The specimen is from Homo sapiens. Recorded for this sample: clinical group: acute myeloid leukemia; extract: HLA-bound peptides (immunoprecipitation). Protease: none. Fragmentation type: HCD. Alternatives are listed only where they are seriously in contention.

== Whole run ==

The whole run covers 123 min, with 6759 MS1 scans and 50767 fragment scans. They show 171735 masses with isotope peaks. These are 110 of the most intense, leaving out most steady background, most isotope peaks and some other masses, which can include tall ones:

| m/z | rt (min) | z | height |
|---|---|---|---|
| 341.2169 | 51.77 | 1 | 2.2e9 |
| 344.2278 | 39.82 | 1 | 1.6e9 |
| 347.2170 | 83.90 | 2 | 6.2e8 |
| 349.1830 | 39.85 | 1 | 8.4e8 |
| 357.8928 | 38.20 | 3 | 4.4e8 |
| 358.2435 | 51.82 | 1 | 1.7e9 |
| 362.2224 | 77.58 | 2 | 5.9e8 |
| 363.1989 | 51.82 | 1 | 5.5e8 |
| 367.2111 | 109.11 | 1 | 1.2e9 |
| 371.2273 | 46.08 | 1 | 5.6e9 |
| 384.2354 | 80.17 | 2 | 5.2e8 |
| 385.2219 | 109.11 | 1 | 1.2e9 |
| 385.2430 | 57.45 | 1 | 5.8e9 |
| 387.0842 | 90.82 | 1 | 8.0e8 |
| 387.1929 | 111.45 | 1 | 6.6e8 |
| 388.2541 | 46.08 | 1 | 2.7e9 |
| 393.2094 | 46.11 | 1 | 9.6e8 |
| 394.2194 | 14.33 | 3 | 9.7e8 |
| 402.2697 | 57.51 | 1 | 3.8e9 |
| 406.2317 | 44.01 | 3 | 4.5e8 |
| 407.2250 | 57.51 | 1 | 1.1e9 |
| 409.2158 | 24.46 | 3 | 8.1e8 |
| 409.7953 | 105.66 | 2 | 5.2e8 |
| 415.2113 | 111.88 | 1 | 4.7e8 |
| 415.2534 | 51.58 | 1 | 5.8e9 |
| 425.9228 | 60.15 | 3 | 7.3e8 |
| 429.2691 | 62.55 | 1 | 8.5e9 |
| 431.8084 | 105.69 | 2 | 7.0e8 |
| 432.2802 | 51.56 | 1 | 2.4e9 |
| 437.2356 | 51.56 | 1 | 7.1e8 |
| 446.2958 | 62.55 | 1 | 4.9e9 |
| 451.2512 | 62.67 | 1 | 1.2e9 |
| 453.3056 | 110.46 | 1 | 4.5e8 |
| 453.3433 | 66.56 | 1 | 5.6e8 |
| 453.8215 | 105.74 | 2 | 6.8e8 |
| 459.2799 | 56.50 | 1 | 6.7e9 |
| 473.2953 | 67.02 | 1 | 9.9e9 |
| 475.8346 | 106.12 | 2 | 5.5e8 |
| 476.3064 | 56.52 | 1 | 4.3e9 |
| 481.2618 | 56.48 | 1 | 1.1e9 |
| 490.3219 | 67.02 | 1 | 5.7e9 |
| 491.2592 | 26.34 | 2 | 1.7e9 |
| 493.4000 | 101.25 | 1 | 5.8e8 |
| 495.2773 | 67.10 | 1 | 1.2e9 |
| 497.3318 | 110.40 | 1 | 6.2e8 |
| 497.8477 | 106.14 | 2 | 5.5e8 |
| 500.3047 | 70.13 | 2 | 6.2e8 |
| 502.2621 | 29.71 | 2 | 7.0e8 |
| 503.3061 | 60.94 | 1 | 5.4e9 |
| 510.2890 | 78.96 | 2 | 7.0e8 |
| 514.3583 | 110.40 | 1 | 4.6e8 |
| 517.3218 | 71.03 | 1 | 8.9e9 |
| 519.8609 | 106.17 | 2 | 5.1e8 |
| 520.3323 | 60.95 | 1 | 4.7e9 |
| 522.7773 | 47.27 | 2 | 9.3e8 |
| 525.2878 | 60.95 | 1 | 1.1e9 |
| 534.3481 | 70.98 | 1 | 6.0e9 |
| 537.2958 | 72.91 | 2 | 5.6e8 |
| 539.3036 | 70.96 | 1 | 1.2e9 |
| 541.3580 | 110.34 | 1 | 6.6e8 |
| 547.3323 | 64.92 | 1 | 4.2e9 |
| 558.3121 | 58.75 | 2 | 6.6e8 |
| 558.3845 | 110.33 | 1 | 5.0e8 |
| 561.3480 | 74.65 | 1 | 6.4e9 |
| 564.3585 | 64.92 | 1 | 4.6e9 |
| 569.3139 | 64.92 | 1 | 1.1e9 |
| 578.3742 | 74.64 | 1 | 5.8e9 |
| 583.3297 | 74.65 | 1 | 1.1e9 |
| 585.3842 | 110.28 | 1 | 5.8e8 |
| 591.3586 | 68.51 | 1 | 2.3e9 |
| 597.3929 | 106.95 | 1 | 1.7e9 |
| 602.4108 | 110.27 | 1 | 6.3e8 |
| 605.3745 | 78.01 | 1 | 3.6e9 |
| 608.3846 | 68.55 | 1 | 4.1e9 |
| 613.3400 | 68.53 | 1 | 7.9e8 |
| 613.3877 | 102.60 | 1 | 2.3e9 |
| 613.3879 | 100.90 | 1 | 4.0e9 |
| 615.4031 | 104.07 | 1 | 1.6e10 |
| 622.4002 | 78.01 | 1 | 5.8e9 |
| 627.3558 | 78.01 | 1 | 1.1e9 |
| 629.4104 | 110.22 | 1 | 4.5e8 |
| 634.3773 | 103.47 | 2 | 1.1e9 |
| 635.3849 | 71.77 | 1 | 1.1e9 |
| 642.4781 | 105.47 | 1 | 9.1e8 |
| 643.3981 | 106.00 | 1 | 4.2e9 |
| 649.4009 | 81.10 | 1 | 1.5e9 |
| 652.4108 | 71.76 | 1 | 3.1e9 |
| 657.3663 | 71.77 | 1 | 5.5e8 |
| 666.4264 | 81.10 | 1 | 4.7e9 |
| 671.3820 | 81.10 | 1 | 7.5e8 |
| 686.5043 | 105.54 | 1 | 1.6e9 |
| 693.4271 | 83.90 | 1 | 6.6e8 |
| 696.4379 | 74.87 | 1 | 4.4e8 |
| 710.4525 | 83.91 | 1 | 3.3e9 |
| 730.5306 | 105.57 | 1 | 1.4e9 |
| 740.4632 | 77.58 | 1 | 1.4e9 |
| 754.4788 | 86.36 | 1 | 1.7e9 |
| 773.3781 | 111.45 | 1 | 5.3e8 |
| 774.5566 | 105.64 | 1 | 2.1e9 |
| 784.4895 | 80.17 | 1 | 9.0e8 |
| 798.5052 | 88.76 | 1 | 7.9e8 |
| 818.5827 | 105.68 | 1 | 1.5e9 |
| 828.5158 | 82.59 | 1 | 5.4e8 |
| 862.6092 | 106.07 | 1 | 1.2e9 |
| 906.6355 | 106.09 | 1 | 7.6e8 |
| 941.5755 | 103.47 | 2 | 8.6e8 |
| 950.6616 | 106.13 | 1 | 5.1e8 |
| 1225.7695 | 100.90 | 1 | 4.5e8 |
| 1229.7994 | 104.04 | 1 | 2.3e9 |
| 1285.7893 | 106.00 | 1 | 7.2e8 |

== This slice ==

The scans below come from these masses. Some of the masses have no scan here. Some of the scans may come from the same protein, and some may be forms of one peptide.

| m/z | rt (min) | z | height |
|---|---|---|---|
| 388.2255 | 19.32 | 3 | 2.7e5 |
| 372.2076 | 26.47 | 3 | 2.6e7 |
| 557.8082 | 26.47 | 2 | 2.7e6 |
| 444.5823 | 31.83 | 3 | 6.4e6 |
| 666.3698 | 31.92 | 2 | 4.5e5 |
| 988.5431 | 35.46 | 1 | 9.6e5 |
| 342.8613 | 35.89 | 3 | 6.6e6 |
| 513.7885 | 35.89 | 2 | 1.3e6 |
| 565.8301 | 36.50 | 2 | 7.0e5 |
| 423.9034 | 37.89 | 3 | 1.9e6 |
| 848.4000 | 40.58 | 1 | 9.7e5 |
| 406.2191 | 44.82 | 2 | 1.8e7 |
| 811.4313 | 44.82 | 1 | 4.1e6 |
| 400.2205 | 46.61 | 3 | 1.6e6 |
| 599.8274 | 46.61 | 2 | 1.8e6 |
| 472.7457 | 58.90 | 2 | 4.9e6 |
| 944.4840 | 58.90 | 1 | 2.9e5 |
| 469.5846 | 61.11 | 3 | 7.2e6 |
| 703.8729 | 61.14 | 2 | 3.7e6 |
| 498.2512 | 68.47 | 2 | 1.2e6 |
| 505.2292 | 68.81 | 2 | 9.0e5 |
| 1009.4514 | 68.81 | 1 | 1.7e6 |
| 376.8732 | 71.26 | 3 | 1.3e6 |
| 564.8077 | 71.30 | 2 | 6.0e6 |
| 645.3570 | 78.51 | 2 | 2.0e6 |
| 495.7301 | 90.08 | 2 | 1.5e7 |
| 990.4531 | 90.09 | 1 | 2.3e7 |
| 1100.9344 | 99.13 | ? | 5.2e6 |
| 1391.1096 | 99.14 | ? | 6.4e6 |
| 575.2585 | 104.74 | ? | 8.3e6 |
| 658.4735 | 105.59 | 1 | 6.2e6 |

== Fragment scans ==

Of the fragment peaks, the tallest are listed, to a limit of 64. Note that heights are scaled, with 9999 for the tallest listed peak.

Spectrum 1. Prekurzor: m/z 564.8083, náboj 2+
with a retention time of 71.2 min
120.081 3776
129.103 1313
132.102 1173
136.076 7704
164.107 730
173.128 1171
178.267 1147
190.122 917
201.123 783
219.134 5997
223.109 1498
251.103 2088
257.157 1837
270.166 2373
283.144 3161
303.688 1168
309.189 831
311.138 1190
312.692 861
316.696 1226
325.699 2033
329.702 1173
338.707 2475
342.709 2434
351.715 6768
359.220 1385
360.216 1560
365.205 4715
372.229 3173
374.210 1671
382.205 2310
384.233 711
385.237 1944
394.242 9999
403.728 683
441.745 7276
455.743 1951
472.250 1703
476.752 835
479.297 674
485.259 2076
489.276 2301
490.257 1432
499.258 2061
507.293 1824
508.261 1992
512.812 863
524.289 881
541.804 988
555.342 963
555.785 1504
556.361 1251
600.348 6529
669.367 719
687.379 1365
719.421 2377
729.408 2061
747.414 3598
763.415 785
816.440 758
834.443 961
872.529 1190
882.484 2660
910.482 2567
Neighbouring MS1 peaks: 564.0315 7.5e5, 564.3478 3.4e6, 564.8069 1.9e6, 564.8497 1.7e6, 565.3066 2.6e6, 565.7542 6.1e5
Proposed peptide: DRSLKFYSL, 98%
Protein: Pre-mRNA-processing factor 19 (PRPF19, Q9UMS4)
Fragment ions: F immonium = 120.081, y_1 = 132.102, Y immonium = 136.076, y_2-H2O = 201.123, y_2 = 219.134, b_6-H2O^2 = 365.205, b_6^2 = 374.210, b_7^2 = 455.743, b_4 = 472.250, b_8-H2O^2 = 490.257, b_8^2 = 499.258, y_8^2 = 507.293, b_5 = 600.348, a_6 = 719.421, b_6-H2O = 729.408, b_6 = 747.414, a_7 = 882.484, b_7 = 910.482

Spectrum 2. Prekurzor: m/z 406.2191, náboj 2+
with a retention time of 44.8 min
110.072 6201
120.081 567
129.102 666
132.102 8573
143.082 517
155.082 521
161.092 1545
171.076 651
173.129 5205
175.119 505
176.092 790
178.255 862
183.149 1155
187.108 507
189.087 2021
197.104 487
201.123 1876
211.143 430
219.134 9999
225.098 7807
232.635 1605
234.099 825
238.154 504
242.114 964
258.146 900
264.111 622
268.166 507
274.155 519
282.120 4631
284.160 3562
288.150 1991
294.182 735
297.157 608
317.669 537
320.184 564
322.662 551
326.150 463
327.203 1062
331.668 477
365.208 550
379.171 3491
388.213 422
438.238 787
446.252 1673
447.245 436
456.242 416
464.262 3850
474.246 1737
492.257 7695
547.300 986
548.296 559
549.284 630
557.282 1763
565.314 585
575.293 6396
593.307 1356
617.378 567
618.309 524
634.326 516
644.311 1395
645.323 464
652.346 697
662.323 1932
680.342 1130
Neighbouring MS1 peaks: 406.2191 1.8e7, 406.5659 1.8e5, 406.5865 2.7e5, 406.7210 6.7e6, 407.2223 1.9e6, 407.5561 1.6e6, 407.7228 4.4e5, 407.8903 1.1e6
Proposed peptide: HSGPITSI, 90%
Protein: Pre-mRNA-processing factor 19 (PRPF19, Q9UMS4)
Fragment ions: H immonium = 110.072, y_1 = 132.102, internal GP = 155.082, internal TS-CO = 161.092, internal TS-H2O = 171.076, internal PI-CO = 183.149, internal TS = 189.087, a_2 = 197.104, y_2-H2O = 201.123, internal PI = 211.143, y_2 = 219.134, b_2 = 225.098, internal SGP = 242.114, b_3-H2O = 264.111, internal GPI = 268.166, b_3 = 282.120, b_6-H2O^2 = 288.150, b_6^2 = 297.157, y_3 = 320.184, b_7-H2O^2 = 331.668, b_4 = 379.171, a_5 = 464.262, b_5-H2O = 474.246, b_5 = 492.257, a_6 = 565.314, b_6-H2O = 575.293, b_6 = 593.307, a_7 = 652.346, b_7-H2O = 662.323, b_7 = 680.342

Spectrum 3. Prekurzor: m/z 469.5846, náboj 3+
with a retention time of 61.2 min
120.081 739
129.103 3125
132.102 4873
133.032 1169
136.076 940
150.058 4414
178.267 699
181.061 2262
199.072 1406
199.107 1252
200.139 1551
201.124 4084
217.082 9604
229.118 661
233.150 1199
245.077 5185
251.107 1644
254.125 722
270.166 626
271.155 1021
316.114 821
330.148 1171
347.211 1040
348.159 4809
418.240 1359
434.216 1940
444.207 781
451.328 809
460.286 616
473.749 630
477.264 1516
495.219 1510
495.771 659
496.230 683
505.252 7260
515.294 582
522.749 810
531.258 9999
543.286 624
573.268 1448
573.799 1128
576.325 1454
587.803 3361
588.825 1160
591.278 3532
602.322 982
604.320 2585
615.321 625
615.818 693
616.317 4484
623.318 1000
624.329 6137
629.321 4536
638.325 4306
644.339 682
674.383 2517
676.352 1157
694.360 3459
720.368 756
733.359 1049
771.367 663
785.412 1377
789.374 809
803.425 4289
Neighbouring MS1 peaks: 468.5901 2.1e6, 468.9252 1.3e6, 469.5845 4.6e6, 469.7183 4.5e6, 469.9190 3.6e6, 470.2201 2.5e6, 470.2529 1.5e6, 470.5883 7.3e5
Proposed peptide: NRYAVEGRDLTL, 99%
Protein: Translocon-associated protein subunit beta (SSR2, P43308)
Fragment ions: y_1 = 132.102, Y immonium = 136.076, y_2 = 233.150, b_2-NH3 = 254.125, b_2 = 271.155, b_3 = 434.216, b_8^2 = 473.749, b_4 = 505.252, b_9-NH3^2 = 522.749, b_9^2 = 531.258, a_5 = 576.325, b_10^2 = 587.803, b_5 = 604.320, b_11-H2O^2 = 629.321, b_11^2 = 638.325, y_6 = 674.383, b_6 = 733.359, y_7-H2O = 785.412, y_7 = 803.425
Probably co-isolated: DEAKFPTM/2 at m/z 469.72, with y_1 = 150.058, b_2 = 245.077, y_2 = 251.107, b_3 = 316.114, y_3 = 348.159, b_4 = 444.207, b_5 = 591.278, y_5 = 623.318, y_6 = 694.360, b_7 = 789.374

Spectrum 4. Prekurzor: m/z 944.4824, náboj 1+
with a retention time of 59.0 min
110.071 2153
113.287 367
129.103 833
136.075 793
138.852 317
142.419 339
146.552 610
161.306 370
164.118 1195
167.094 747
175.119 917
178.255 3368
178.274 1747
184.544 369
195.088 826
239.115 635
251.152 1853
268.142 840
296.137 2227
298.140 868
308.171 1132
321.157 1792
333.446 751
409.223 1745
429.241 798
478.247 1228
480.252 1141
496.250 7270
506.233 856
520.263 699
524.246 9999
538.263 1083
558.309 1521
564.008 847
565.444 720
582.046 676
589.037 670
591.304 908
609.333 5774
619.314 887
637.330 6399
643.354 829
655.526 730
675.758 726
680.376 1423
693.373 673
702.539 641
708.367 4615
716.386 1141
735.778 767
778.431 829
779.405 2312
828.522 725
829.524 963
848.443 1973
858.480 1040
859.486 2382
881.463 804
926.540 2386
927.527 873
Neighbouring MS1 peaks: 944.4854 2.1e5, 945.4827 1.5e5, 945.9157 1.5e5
Proposed peptide: VETGHLAAF, 98%
Protein: Protein RRP5 homolog (PDCD11, Q14690)
Fragment ions: H immonium = 110.071, internal TGH = 296.137, internal GHL = 308.171, a_5 = 496.250, b_5-H2O = 506.233, b_5 = 524.246, y_5 = 558.309, a_6 = 609.333, b_6 = 637.330, a_7 = 680.376, b_7 = 708.367, b_8 = 779.405

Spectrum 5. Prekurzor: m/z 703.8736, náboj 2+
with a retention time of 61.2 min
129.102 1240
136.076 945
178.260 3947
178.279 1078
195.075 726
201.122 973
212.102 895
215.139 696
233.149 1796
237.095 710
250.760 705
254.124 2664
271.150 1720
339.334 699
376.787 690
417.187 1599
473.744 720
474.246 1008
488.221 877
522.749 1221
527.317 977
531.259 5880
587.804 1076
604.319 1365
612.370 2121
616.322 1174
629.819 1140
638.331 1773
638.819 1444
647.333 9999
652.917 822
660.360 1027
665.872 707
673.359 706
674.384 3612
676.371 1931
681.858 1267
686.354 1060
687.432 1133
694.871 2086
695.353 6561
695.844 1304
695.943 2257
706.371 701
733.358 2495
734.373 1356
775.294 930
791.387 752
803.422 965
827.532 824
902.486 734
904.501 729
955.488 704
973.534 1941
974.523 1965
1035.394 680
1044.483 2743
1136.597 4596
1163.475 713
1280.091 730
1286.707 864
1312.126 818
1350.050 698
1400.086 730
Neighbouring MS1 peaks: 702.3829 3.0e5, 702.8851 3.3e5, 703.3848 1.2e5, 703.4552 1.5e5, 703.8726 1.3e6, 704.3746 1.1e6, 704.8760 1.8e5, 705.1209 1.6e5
The same neutral mass as scan 3, at another charge and at about the same time. Shared peaks include scan 3's b_6, b_8^2, b_9^2, b_10^2, b_11^2, y_2, y_6 and y_7.
Proposed peptide: NRYAVEGRDLTL, 99%
Protein: Translocon-associated protein subunit beta (SSR2, P43308)
Fragment ions: Y immonium = 136.076, y_2-H2O = 215.139, y_2 = 233.149, b_2-NH3 = 254.124, b_2 = 271.150, b_3-NH3 = 417.187, b_8^2 = 473.744, b_4-NH3 = 488.221, b_9-NH3^2 = 522.749, b_9^2 = 531.259, b_10^2 = 587.804, b_5 = 604.319, b_11-NH3^2 = 629.819, b_11^2 = 638.331, y_6 = 674.384, p-H2O^2 = 694.871, p-NH3^2 = 695.353, b_6 = 733.358, y_7 = 803.422, y_8 = 902.486, y_9 = 973.534, b_9-NH3 = 1044.483, y_10 = 1136.597

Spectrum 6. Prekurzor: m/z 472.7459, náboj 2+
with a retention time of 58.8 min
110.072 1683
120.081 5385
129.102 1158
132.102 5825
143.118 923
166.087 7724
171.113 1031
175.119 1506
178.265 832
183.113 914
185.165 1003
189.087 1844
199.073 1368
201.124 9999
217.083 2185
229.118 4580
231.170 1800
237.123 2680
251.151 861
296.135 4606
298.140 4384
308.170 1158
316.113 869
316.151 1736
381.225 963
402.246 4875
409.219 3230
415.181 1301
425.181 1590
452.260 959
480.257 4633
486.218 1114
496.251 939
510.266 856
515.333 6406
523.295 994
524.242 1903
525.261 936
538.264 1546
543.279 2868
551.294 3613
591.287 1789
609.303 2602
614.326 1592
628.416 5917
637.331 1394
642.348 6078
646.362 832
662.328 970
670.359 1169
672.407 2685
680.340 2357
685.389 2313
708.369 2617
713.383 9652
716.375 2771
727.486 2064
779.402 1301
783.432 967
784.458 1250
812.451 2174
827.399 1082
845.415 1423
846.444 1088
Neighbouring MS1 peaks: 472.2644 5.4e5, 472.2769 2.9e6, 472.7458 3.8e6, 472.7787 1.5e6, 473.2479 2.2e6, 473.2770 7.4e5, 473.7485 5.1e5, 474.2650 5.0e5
The same neutral mass as scan 4, at another charge and at about the same time. The peaks in common include that scan's b_5, b_6, b_7 and b_8.
Proposed peptide: VETGHLAAF, 99%
Protein: Protein RRP5 homolog (PDCD11, Q14690)
Fragment ions: H immonium = 110.072, F immonium = 120.081, y_1 = 166.087, a_2 = 201.124, b_2 = 229.118, y_2 = 237.123, internal TGH = 296.135, y_6^2 = 308.170, internal TGHL = 409.219, internal ETGH = 425.181, a_5 = 496.251, b_5 = 524.242, b_6 = 637.331, b_7 = 708.369, y_7 = 716.375, b_8 = 779.402, y_8-H2O = 827.399, y_8 = 845.415

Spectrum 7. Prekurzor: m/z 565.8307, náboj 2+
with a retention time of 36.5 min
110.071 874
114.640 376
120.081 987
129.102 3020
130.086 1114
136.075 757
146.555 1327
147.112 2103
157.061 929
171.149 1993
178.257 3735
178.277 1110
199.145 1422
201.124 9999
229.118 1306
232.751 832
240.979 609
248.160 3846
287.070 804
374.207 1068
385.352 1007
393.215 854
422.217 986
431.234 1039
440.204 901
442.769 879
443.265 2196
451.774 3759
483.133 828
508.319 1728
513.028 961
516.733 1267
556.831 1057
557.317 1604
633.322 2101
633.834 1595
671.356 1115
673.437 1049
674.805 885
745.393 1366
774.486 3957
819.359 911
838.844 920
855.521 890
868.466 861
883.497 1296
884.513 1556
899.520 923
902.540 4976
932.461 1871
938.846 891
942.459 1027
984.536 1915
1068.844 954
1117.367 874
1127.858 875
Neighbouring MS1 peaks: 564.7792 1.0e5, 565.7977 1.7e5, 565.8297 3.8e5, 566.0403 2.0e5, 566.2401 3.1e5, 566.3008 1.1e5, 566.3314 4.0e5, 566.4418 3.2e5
Proposed peptide: DIQTGRVLTK, 99%
Protein: Pre-mRNA-processing factor 19 (PRPF19, Q9UMS4)
Fragment ions: y_1-H2O = 129.102, y_1-NH3 = 130.086, y_1 = 147.112, a_2 = 201.124, b_2 = 229.118, y_2 = 248.160, y_8-H2O^2 = 442.769, y_8-NH3^2 = 443.265, y_8^2 = 451.774, y_9^2 = 508.319, p-H2O^2 = 556.831, p-NH3^2 = 557.317, b_6 = 671.356, y_6 = 673.437, y_7 = 774.486, b_8 = 883.497, y_8 = 902.540, b_9 = 984.536

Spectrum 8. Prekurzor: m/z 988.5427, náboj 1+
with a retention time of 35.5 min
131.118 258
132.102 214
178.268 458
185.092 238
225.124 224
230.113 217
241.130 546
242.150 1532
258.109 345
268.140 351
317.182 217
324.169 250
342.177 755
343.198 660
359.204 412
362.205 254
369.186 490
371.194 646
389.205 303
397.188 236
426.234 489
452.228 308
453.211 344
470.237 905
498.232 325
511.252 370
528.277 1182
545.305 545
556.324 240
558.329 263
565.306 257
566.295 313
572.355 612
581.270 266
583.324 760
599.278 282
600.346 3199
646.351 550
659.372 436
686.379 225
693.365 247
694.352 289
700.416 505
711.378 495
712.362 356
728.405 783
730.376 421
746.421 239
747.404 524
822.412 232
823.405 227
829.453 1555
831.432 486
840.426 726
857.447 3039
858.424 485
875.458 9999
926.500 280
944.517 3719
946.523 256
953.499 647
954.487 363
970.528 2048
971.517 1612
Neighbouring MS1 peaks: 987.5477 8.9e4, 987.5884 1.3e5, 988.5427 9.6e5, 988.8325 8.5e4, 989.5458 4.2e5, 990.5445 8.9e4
Proposed peptide: LQTTRQEL, 99%
Protein: Pre-mRNA-processing factor 19 (PRPF19, Q9UMS4)
Fragment ions: y_1 = 132.102, internal QT = 230.113, b_2 = 242.150, internal QE = 258.109, b_3 = 343.198, internal TTR = 359.204, y_3-H2O = 371.194, y_3 = 389.205, b_4-H2O = 426.234, y_4-NH3 = 528.277, y_4 = 545.305, a_5 = 572.355, b_5-NH3 = 583.324, b_5 = 600.346, y_5 = 646.351, b_6-NH3 = 711.378, b_6 = 728.405, y_6-NH3 = 730.376, y_6 = 747.404, a_7 = 829.453, b_7-NH3 = 840.426, b_7 = 857.447, y_7-NH3 = 858.424, y_7 = 875.458, p-H2O = 970.528, p-NH3 = 971.517

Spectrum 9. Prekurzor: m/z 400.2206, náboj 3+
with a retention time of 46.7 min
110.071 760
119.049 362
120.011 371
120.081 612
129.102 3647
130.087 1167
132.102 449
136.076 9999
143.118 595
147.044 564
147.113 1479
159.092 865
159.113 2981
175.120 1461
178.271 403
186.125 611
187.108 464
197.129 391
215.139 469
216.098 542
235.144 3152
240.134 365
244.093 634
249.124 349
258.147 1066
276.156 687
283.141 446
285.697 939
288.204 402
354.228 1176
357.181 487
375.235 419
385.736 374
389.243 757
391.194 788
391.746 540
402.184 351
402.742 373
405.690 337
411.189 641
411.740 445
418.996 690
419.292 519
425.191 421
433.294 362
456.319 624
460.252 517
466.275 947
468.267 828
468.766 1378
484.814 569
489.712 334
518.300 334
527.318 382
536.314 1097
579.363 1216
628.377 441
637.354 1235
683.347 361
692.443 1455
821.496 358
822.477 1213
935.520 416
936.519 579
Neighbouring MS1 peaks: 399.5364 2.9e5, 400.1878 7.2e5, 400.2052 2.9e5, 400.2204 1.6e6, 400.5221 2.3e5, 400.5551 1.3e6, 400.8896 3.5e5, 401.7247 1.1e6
Proposed peptide: YVNGKTFLEK, 99%
Protein: Proteasome subunit alpha type-2 (PSMA2, P25787)
Fragment ions: F immonium = 120.081, y_1-H2O = 129.102, y_1-NH3 = 130.087, Y immonium = 136.076, y_1 = 147.113, internal GK = 186.125, a_2 = 235.144, internal TF = 249.124, y_2-H2O = 258.147, y_2 = 276.156, y_3 = 389.243, y_7-H2O^2 = 402.742, y_7^2 = 411.740, y_8-NH3^2 = 460.252, y_8^2 = 468.766, y_9^2 = 518.300, y_4 = 536.314, y_5 = 637.354, y_7 = 822.477, y_8 = 936.519

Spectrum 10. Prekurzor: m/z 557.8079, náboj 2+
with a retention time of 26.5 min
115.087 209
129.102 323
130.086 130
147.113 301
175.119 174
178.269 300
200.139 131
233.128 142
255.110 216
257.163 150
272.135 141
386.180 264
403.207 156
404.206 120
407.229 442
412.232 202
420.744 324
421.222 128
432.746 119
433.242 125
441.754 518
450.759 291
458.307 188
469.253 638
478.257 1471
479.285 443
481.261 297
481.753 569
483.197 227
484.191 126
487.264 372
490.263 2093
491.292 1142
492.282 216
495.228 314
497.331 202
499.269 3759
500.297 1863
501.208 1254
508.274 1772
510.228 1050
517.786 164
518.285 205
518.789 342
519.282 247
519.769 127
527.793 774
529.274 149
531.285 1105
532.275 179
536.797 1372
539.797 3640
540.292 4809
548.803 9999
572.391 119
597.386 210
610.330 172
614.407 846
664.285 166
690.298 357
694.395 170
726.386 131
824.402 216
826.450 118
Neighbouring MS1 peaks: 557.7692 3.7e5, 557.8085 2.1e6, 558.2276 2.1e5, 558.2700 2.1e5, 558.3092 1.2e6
Proposed peptide: DRNDRAIRV, 99%
Protein: Exosome complex exonuclease RRP44 (DIS3, Q9Y2L1)
Fragment ions: b_2-NH3 = 255.110, y_2-NH3 = 257.163, b_2 = 272.135, b_3 = 386.180, b_7^2 = 421.222, y_4 = 458.307, b_4-H2O = 483.197, b_8-H2O^2 = 490.263, y_8-H2O^2 = 491.292, internal RAIR = 497.331, b_8^2 = 499.269, y_8^2 = 500.297, b_4 = 501.208, p-H2O^2 = 548.803, y_5-NH3 = 597.386, y_5 = 614.407, b_7-NH3 = 824.402, y_7-NH3 = 826.450

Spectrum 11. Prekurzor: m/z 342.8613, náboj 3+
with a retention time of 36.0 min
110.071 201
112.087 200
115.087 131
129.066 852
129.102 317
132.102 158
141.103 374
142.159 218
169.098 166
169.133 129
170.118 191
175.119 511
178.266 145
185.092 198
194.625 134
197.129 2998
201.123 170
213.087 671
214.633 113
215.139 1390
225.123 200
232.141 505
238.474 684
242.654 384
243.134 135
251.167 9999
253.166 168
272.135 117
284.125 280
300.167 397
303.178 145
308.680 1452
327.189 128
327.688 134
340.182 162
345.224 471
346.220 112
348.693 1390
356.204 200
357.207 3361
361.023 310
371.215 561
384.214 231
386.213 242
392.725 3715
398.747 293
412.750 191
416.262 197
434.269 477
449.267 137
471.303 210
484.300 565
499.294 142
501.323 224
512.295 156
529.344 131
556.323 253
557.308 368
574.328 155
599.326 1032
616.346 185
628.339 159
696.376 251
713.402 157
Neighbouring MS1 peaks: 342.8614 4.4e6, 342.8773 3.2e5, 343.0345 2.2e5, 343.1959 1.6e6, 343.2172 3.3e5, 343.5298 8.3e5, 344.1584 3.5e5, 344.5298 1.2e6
Proposed peptide: EIAPDIRGR, 99%
Protein: Protein RRP5 homolog (PDCD11, Q14690)
Fragment ions: R-NH3 immonium = 112.087, internal AP-CO = 141.103, internal AP = 169.098, y_1 = 175.119, internal PD-CO = 185.092, y_3^2 = 194.625, internal PD = 213.087, a_2 = 215.139, b_2-H2O = 225.123, y_2 = 232.141, y_6^3 = 238.474, y_4-NH3^2 = 242.654, b_2 = 243.134, y_4^2 = 251.167, internal APD = 284.125, y_5-NH3^2 = 300.167, y_5^2 = 308.680, y_6-NH3^2 = 348.693, y_6^2 = 357.207, y_3-NH3 = 371.215, y_7-NH3^2 = 384.214, y_7^2 = 392.725, y_8^2 = 449.267, y_4-NH3 = 484.300, y_4 = 501.323, y_5-NH3 = 599.326, y_6-NH3 = 696.376, y_6 = 713.402

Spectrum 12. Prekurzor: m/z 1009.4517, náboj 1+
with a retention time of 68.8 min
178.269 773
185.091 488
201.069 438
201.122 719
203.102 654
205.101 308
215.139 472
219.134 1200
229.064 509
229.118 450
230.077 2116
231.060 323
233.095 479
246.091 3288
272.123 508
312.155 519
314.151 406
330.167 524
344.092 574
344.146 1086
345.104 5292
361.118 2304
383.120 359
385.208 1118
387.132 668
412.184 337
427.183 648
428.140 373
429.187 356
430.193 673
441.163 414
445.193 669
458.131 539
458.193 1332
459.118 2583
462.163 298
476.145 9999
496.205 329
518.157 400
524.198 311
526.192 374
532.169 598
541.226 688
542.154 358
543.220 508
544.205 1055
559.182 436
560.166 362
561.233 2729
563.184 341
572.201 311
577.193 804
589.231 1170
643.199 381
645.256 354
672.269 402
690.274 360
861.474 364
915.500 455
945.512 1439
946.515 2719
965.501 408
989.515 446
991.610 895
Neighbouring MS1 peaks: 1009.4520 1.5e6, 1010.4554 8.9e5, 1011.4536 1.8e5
Proposed peptide: MNDDITTSL, 99%
Protein: Exosome complex exonuclease RRP44 (DIS3, Q9Y2L1)
Fragment ions: y_2-H2O = 201.122, y_2 = 219.134, b_2 = 246.091, internal DIT-H2O = 312.155, internal DIT = 330.167, internal DDI = 344.146, internal NDD = 345.104, b_3 = 361.118, internal DDIT = 445.193, b_4-H2O = 458.131, b_4-NH3 = 459.118, b_4 = 476.145, a_5 = 561.233, b_5-NH3 = 572.201, b_5 = 589.231, b_6-H2O = 672.269, b_6 = 690.274

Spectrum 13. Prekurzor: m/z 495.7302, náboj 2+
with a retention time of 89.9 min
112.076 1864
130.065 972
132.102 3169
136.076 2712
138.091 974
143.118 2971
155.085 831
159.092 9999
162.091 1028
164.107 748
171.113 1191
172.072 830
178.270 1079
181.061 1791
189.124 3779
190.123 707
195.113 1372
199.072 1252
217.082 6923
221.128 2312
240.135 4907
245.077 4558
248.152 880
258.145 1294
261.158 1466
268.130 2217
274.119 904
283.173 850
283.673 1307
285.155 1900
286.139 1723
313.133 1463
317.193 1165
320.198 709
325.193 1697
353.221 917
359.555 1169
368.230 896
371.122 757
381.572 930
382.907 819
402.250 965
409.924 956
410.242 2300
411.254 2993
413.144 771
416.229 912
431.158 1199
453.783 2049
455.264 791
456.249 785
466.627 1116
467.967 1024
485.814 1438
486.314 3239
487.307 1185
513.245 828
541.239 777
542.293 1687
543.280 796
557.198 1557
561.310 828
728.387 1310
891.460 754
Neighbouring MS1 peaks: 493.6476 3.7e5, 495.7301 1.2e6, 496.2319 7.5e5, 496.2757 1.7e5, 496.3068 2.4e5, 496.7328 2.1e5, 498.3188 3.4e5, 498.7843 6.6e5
Proposed peptide: DEWSGLNGL, 98%
Protein: Protein LYRIC (MTDH, Q86UE4)
Fragment ions: y_1 = 132.102, W immonium = 159.092, y_2-H2O = 171.113, y_2 = 189.124, a_2 = 217.082, internal SGL-H2O = 240.135, b_2 = 245.077, internal SGL = 258.145, y_3-H2O = 285.155, y_3-NH3 = 286.139, b_3-H2O = 413.144, b_3 = 431.158, y_5-NH3 = 456.249, y_6-H2O = 542.293, y_6-NH3 = 543.280, b_5-H2O = 557.198, y_7-H2O = 728.387

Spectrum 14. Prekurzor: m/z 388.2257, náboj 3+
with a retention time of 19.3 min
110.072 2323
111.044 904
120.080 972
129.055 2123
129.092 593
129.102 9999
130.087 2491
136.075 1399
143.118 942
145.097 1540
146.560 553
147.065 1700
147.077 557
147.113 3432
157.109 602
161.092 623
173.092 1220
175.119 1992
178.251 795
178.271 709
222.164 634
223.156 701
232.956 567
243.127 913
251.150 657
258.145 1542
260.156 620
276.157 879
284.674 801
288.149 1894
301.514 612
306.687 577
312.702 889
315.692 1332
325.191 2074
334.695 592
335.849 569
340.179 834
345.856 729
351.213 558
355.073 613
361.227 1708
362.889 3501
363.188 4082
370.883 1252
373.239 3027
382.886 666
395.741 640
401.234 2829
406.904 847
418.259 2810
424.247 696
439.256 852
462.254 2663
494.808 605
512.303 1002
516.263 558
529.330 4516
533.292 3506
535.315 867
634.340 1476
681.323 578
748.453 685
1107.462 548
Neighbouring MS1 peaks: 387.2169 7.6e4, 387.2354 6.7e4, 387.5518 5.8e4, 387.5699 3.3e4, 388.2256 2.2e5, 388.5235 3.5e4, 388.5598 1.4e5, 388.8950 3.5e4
Proposed peptide: RMLKTAVSEK, 99%
Protein: Exosome complex exonuclease RRP44 (DIS3, Q9Y2L1)
Fragment ions: y_1-H2O = 129.102, y_1-NH3 = 130.087, y_1 = 147.113, y_3-H2O^2 = 173.092, y_2-H2O = 258.145, a_2 = 260.156, y_2 = 276.157, b_2 = 288.149, b_5-H2O^2 = 306.687, b_5^2 = 315.692, b_6^2 = 351.213, y_3 = 363.188, a_3 = 373.239, b_3 = 401.234, y_4 = 462.254, b_4-NH3 = 512.303, y_5-NH3 = 516.263, b_4 = 529.330, y_5 = 533.292, y_6 = 634.340

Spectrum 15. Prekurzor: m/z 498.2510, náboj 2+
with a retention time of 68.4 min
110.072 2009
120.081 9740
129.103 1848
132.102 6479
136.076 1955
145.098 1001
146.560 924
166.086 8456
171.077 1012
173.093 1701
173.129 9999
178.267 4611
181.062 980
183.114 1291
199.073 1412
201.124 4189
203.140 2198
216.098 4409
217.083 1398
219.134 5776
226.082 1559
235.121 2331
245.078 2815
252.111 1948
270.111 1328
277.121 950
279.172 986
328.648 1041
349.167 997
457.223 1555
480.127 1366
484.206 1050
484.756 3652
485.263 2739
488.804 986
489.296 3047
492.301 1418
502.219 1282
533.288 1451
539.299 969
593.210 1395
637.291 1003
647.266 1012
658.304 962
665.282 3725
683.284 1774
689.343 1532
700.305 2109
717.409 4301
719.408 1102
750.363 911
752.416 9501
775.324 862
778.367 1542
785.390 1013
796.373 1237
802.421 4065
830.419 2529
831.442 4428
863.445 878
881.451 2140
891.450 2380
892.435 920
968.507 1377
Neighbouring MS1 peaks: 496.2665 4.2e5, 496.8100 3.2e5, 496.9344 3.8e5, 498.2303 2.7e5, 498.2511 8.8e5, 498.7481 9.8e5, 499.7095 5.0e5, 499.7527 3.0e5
Proposed peptide: NEGRPYLF, 90%
Protein: Proteasome subunit alpha type-2 (PSMA2, P25787)
Fragment ions: F immonium = 120.081, Y immonium = 136.076, y_1 = 166.086, a_2 = 216.098, b_2-H2O = 226.082, y_2 = 279.172, b_4 = 457.223, b_6-NH3 = 700.305, y_6 = 752.416, a_7 = 802.421, b_7 = 830.419, y_7-H2O = 863.445, y_7 = 881.451

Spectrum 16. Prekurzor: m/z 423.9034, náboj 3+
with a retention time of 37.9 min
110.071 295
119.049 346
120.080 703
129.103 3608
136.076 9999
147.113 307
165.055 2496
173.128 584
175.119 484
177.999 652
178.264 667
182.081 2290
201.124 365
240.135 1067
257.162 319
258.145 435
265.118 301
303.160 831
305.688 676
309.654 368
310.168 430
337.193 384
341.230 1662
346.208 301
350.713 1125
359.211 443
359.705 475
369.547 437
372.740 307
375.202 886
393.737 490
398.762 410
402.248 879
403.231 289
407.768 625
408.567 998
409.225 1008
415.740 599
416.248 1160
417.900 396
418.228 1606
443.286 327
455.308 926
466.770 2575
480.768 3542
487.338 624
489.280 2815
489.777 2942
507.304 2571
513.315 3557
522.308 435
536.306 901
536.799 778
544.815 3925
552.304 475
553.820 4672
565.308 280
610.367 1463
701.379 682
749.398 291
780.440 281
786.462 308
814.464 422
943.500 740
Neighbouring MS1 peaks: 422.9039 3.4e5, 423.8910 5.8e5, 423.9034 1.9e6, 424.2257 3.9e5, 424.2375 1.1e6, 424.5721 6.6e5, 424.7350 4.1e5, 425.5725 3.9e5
Proposed peptide: YERRLIEKY, 99%
Protein: Pre-mRNA-processing factor 19 (PRPF19, Q9UMS4)
Fragment ions: Y immonium = 136.076, y_1 = 182.081, internal EK-H2O = 240.135, internal EK = 258.145, a_2 = 265.118, b_4^2 = 303.160, b_5^2 = 359.705, y_8^3 = 369.547, y_6-H2O^2 = 402.248, b_6^2 = 416.248, p-H2O^3 = 417.900, p-NH3^3 = 418.228, b_7^2 = 480.768, b_8-NH3^2 = 536.306, b_8^2 = 544.815, y_4 = 552.304, y_8^2 = 553.820, b_5-NH3 = 701.379, b_6-NH3 = 814.464, b_7-NH3 = 943.500

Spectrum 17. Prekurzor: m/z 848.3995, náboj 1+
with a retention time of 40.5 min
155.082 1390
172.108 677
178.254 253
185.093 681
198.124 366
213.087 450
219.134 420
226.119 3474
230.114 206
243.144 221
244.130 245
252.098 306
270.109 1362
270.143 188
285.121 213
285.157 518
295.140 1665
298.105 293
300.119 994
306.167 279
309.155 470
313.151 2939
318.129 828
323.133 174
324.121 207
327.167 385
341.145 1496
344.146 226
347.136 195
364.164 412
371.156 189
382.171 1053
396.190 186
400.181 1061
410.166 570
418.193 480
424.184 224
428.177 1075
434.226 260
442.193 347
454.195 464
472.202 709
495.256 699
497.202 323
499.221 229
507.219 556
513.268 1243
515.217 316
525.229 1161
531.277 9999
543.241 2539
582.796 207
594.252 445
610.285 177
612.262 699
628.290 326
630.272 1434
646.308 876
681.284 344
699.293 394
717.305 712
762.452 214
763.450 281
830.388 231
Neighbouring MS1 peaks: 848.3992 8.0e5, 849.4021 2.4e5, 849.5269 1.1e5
Proposed peptide: TTDPGASSL, 99%
Protein: Methyl-CpG-binding domain protein 6 (MBD6, Q96DN6)
Fragment ions: internal PG = 155.082, internal DP-CO = 185.093, internal DP = 213.087, y_2 = 219.134, internal PGA = 226.119, internal DPG = 270.109, y_3 = 306.167, internal PGAS = 313.151, b_3 = 318.129, internal DPGA = 341.145, internal TDPG = 371.156, internal PGASS = 400.181, y_5 = 434.226, b_5-H2O = 454.195, b_5 = 472.202, y_6-H2O = 513.268, b_6-H2O = 525.229, y_6 = 531.277, b_6 = 543.241, b_7-H2O = 612.262, y_7-H2O = 628.290, b_7 = 630.272, y_7 = 646.308, b_8-H2O = 699.293, b_8 = 717.305, p-H2O = 830.388

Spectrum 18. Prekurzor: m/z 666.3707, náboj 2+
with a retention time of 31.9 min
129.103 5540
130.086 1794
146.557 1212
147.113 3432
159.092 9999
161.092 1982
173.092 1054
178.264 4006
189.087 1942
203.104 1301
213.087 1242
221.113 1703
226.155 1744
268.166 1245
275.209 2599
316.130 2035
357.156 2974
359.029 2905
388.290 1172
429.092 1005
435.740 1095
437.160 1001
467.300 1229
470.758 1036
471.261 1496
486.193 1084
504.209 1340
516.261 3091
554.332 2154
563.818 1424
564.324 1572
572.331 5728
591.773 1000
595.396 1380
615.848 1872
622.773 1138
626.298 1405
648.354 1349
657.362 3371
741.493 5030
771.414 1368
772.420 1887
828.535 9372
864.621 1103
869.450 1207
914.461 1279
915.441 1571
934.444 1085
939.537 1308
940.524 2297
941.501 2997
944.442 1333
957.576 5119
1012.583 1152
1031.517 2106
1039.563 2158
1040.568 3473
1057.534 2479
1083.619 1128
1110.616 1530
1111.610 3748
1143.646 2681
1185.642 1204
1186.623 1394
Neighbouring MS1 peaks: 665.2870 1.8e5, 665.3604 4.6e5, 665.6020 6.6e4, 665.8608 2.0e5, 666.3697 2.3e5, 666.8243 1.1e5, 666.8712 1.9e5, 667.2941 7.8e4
Proposed peptide: TSWESPKQIKK, 99%
Protein: Protein LYRIC (MTDH, Q86UE4)
Fragment ions: y_1-H2O = 129.103, y_1-NH3 = 130.086, y_1 = 147.113, W immonium = 159.092, a_2 = 161.092, b_2 = 189.087, internal PK = 226.155, y_2 = 275.209, internal WE = 316.130, b_3-H2O = 357.156, y_3 = 388.290, internal PKQI = 467.300, b_4-H2O = 486.193, b_4 = 504.209, y_9-NH3^2 = 563.818, y_9-NH3^2+i = 564.324, y_9^2 = 572.331, internal PKQIK = 595.396, y_10^2 = 615.848, p-H2O^2 = 657.362, y_6 = 741.493, y_7 = 828.535, b_8 = 944.442, y_8 = 957.576, b_9 = 1057.534, y_9 = 1143.646, b_10 = 1185.642

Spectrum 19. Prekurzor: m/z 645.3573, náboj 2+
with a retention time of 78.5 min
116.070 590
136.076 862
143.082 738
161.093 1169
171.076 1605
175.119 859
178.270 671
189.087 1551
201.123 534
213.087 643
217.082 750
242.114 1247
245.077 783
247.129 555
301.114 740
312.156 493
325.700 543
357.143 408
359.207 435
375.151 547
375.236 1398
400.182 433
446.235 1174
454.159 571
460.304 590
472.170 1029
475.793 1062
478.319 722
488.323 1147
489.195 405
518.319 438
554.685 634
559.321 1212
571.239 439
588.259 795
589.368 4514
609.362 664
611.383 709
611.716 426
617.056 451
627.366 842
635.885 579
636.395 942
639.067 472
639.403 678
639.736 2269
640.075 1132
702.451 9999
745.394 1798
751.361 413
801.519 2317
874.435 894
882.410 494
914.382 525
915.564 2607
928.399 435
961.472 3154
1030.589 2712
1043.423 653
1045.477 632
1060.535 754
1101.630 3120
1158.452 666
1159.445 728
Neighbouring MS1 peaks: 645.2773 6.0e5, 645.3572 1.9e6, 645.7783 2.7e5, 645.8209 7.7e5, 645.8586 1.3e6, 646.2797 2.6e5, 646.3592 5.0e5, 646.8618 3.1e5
Proposed peptide: STADNVLTLSLR, 99%
Protein: Protein RRP5 homolog (PDCD11, Q14690)
Fragment ions: a_2 = 161.093, b_2-H2O = 171.076, y_1 = 175.119, b_2 = 189.087, internal LS = 201.123, b_3-H2O = 242.114, internal ADN = 301.114, b_4-H2O = 357.143, b_4 = 375.151, y_3 = 375.236, internal ADNV = 400.182, b_5-NH3 = 472.170, y_4 = 488.323, b_5 = 489.195, b_6-NH3 = 571.239, b_6 = 588.259, y_5 = 589.368, y_6 = 702.451, y_7 = 801.519, y_8 = 915.564, y_9 = 1030.589, y_10 = 1101.630

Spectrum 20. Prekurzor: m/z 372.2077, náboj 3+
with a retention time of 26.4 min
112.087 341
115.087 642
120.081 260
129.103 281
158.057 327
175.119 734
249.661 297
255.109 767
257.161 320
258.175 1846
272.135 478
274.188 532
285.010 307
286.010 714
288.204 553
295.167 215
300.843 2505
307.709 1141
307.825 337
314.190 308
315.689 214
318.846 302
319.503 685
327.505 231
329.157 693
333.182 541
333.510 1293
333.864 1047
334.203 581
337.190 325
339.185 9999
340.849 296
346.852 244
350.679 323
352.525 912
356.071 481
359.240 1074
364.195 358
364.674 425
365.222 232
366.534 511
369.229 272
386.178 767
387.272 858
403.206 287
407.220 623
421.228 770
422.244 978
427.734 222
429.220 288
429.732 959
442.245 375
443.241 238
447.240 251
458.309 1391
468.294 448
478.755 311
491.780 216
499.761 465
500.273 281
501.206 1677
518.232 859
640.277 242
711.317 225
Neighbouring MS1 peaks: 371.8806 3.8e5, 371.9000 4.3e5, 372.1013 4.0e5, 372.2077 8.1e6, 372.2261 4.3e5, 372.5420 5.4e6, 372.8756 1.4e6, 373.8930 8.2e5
Same neutral mass as scan 10, at another charge and at about the same time. Shared peaks include scan 10's b_2, b_3, b_4 and y_4.
Proposed peptide: DRNDRAIRV, 99%
Protein: Exosome complex exonuclease RRP44 (DIS3, Q9Y2L1)
Fragment ions: R-NH3 immonium = 112.087, b_2-NH3 = 255.109, y_2-NH3 = 257.161, b_2 = 272.135, y_2 = 274.188, y_5^2 = 307.709, b_5^2 = 329.157, y_8^3 = 333.864, b_6^2 = 364.674, y_6^2 = 365.222, p-NH3^3 = 366.534, b_3 = 386.178, y_3 = 387.272, y_7^2 = 422.244, y_4 = 458.309, y_8-NH3^2 = 491.780, b_4 = 501.206, b_5-NH3 = 640.277, b_6-NH3 = 711.317

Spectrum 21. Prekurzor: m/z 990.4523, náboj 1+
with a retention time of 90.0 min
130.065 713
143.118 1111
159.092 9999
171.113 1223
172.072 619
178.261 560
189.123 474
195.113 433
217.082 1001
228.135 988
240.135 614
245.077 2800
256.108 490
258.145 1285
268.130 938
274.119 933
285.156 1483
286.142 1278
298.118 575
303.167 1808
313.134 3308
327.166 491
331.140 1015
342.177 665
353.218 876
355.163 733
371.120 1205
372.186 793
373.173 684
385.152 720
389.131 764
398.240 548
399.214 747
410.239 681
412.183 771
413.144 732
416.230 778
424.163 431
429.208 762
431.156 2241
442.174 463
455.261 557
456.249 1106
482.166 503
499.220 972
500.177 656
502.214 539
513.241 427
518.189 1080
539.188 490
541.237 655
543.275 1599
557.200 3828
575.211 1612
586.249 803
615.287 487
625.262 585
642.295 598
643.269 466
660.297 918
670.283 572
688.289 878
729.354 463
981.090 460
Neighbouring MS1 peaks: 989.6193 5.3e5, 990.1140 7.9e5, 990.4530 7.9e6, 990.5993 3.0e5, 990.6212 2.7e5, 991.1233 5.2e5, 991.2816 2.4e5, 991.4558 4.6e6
Same neutral mass as scan 13, in a different charge state and at about the same time. Shared peaks include that scan's b_2, b_3 and y_2.
Proposed peptide: DEWSGLNGL, 99%
Protein: Protein LYRIC (MTDH, Q86UE4)
Fragment ions: W immonium = 159.092, y_2-H2O = 171.113, internal NG = 172.072, y_2 = 189.123, a_2 = 217.082, internal LN = 228.135, internal SGL-H2O = 240.135, b_2 = 245.077, internal WS-H2O = 256.108, internal SGL = 258.145, internal WS = 274.119, y_3-H2O = 285.156, y_3 = 303.167, internal WSG = 331.140, internal GLNG = 342.177, internal SGLN = 372.186, y_4-H2O = 398.240, b_3 = 431.156, y_5-NH3 = 456.249, b_4-H2O = 500.177, b_4 = 518.189, y_6-NH3 = 543.275, b_5-H2O = 557.200, b_5 = 575.211, a_6 = 660.297, b_6-H2O = 670.283, b_6 = 688.289, y_7-NH3 = 729.354

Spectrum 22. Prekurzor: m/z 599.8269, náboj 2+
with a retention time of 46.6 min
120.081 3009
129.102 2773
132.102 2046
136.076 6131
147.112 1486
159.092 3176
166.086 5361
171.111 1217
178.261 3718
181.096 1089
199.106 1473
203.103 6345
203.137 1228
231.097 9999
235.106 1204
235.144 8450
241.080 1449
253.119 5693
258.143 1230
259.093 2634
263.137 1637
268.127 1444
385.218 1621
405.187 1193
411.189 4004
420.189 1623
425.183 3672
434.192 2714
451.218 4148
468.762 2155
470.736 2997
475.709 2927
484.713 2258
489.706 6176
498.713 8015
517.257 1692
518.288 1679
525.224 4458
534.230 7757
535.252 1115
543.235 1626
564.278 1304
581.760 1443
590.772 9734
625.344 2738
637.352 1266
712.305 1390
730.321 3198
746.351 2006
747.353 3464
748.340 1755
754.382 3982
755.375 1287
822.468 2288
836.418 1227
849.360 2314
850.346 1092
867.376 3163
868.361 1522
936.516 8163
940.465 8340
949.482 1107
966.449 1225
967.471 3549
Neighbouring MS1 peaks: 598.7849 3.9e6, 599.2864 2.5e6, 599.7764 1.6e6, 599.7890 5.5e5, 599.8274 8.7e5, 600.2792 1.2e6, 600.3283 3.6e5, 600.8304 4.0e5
The same neutral mass as scan 9, in a different charge state and at about the same time. Shared peaks include scan 9's y_1, y_5, y_7, y_8, y_8^2 and y_9^2.
Proposed peptide: YVNGKTFLEK, 99%
Protein: Proteasome subunit alpha type-2 (PSMA2, P25787)
Fragment ions: F immonium = 120.081, y_1-H2O = 129.102, Y immonium = 136.076, y_1 = 147.112, a_2 = 235.144, y_2-H2O = 258.143, b_2 = 263.137, y_8^2 = 468.762, y_9^2 = 518.288, y_5 = 637.352, y_7 = 822.468, y_8 = 936.516

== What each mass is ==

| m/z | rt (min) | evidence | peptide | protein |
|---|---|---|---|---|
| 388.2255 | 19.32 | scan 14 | RMLKTAVSEK | DIS3 |
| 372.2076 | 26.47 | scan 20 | DRNDRAIRV | DIS3 |
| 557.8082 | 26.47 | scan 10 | DRNDRAIRV | DIS3 |
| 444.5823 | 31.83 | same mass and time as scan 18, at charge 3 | TSWESPKQIKK | MTDH |
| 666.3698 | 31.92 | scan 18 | TSWESPKQIKK | MTDH |
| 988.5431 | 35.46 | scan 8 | LQTTRQEL | PRPF19 |
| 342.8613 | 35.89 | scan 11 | EIAPDIRGR | PDCD11 |
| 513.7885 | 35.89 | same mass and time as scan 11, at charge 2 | EIAPDIRGR | PDCD11 |
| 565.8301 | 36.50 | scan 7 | DIQTGRVLTK | PRPF19 |
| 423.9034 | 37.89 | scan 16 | YERRLIEKY | PRPF19 |
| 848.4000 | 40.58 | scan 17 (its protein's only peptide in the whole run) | TTDPGASSL | MBD6 (rests on one peptide) |
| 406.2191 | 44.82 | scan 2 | HSGPITSI | PRPF19 |
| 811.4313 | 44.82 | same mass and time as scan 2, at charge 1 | HSGPITSI | PRPF19 |
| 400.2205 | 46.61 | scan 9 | YVNGKTFLEK | PSMA2 |
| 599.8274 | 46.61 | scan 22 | YVNGKTFLEK | PSMA2 |
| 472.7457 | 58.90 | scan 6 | VETGHLAAF | PDCD11 |
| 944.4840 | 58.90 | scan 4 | VETGHLAAF | PDCD11 |
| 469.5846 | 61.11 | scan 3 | NRYAVEGRDLTL | SSR2 |
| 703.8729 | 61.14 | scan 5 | NRYAVEGRDLTL | SSR2 |
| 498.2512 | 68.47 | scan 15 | NEGRPYLF | PSMA2 |
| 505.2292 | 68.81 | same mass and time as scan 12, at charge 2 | MNDDITTSL | DIS3 |
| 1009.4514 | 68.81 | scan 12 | MNDDITTSL | DIS3 |
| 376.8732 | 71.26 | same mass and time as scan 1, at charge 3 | DRSLKFYSL | PRPF19 |
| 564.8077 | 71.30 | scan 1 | DRSLKFYSL | PRPF19 |
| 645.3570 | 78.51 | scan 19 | STADNVLTLSLR | PDCD11 |
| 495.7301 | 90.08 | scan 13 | DEWSGLNGL | MTDH |
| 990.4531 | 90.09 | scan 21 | DEWSGLNGL | MTDH |
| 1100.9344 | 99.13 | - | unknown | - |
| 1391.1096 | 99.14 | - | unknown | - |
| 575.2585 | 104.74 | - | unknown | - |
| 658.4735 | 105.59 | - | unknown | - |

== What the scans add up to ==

- Scans 1, 2, 7, 8 and 16: 5 peptides of Pre-mRNA-processing factor 19 (PRPF19, Q9UMS4). These scans cover residues 25-33, 96-103, 334-343, 391-398 and 496-504 of its 504 residues.
- Scans 4, 6, 11 and 19: 3 peptides of Protein RRP5 homolog (PDCD11, Q14690). These scans cover residues 945-953, 1169-1177 and 1287-1298 of its 1871 residues.
- Scans 9, 15 and 22: 2 peptides of Proteasome subunit alpha type-2 (PSMA2, P25787). These scans cover residues 140-147 and 167-176 of its 234 residues.
- Scans 10, 12, 14 and 20: 3 peptides of Exosome complex exonuclease RRP44 (DIS3, Q9Y2L1). These scans cover residues 143-151, 328-337 and 602-610 of its 958 residues.
- Scans 13, 18 and 21: 2 peptides of Protein LYRIC (MTDH, Q86UE4). These scans cover residues 377-385 and 564-574 of its 582 residues.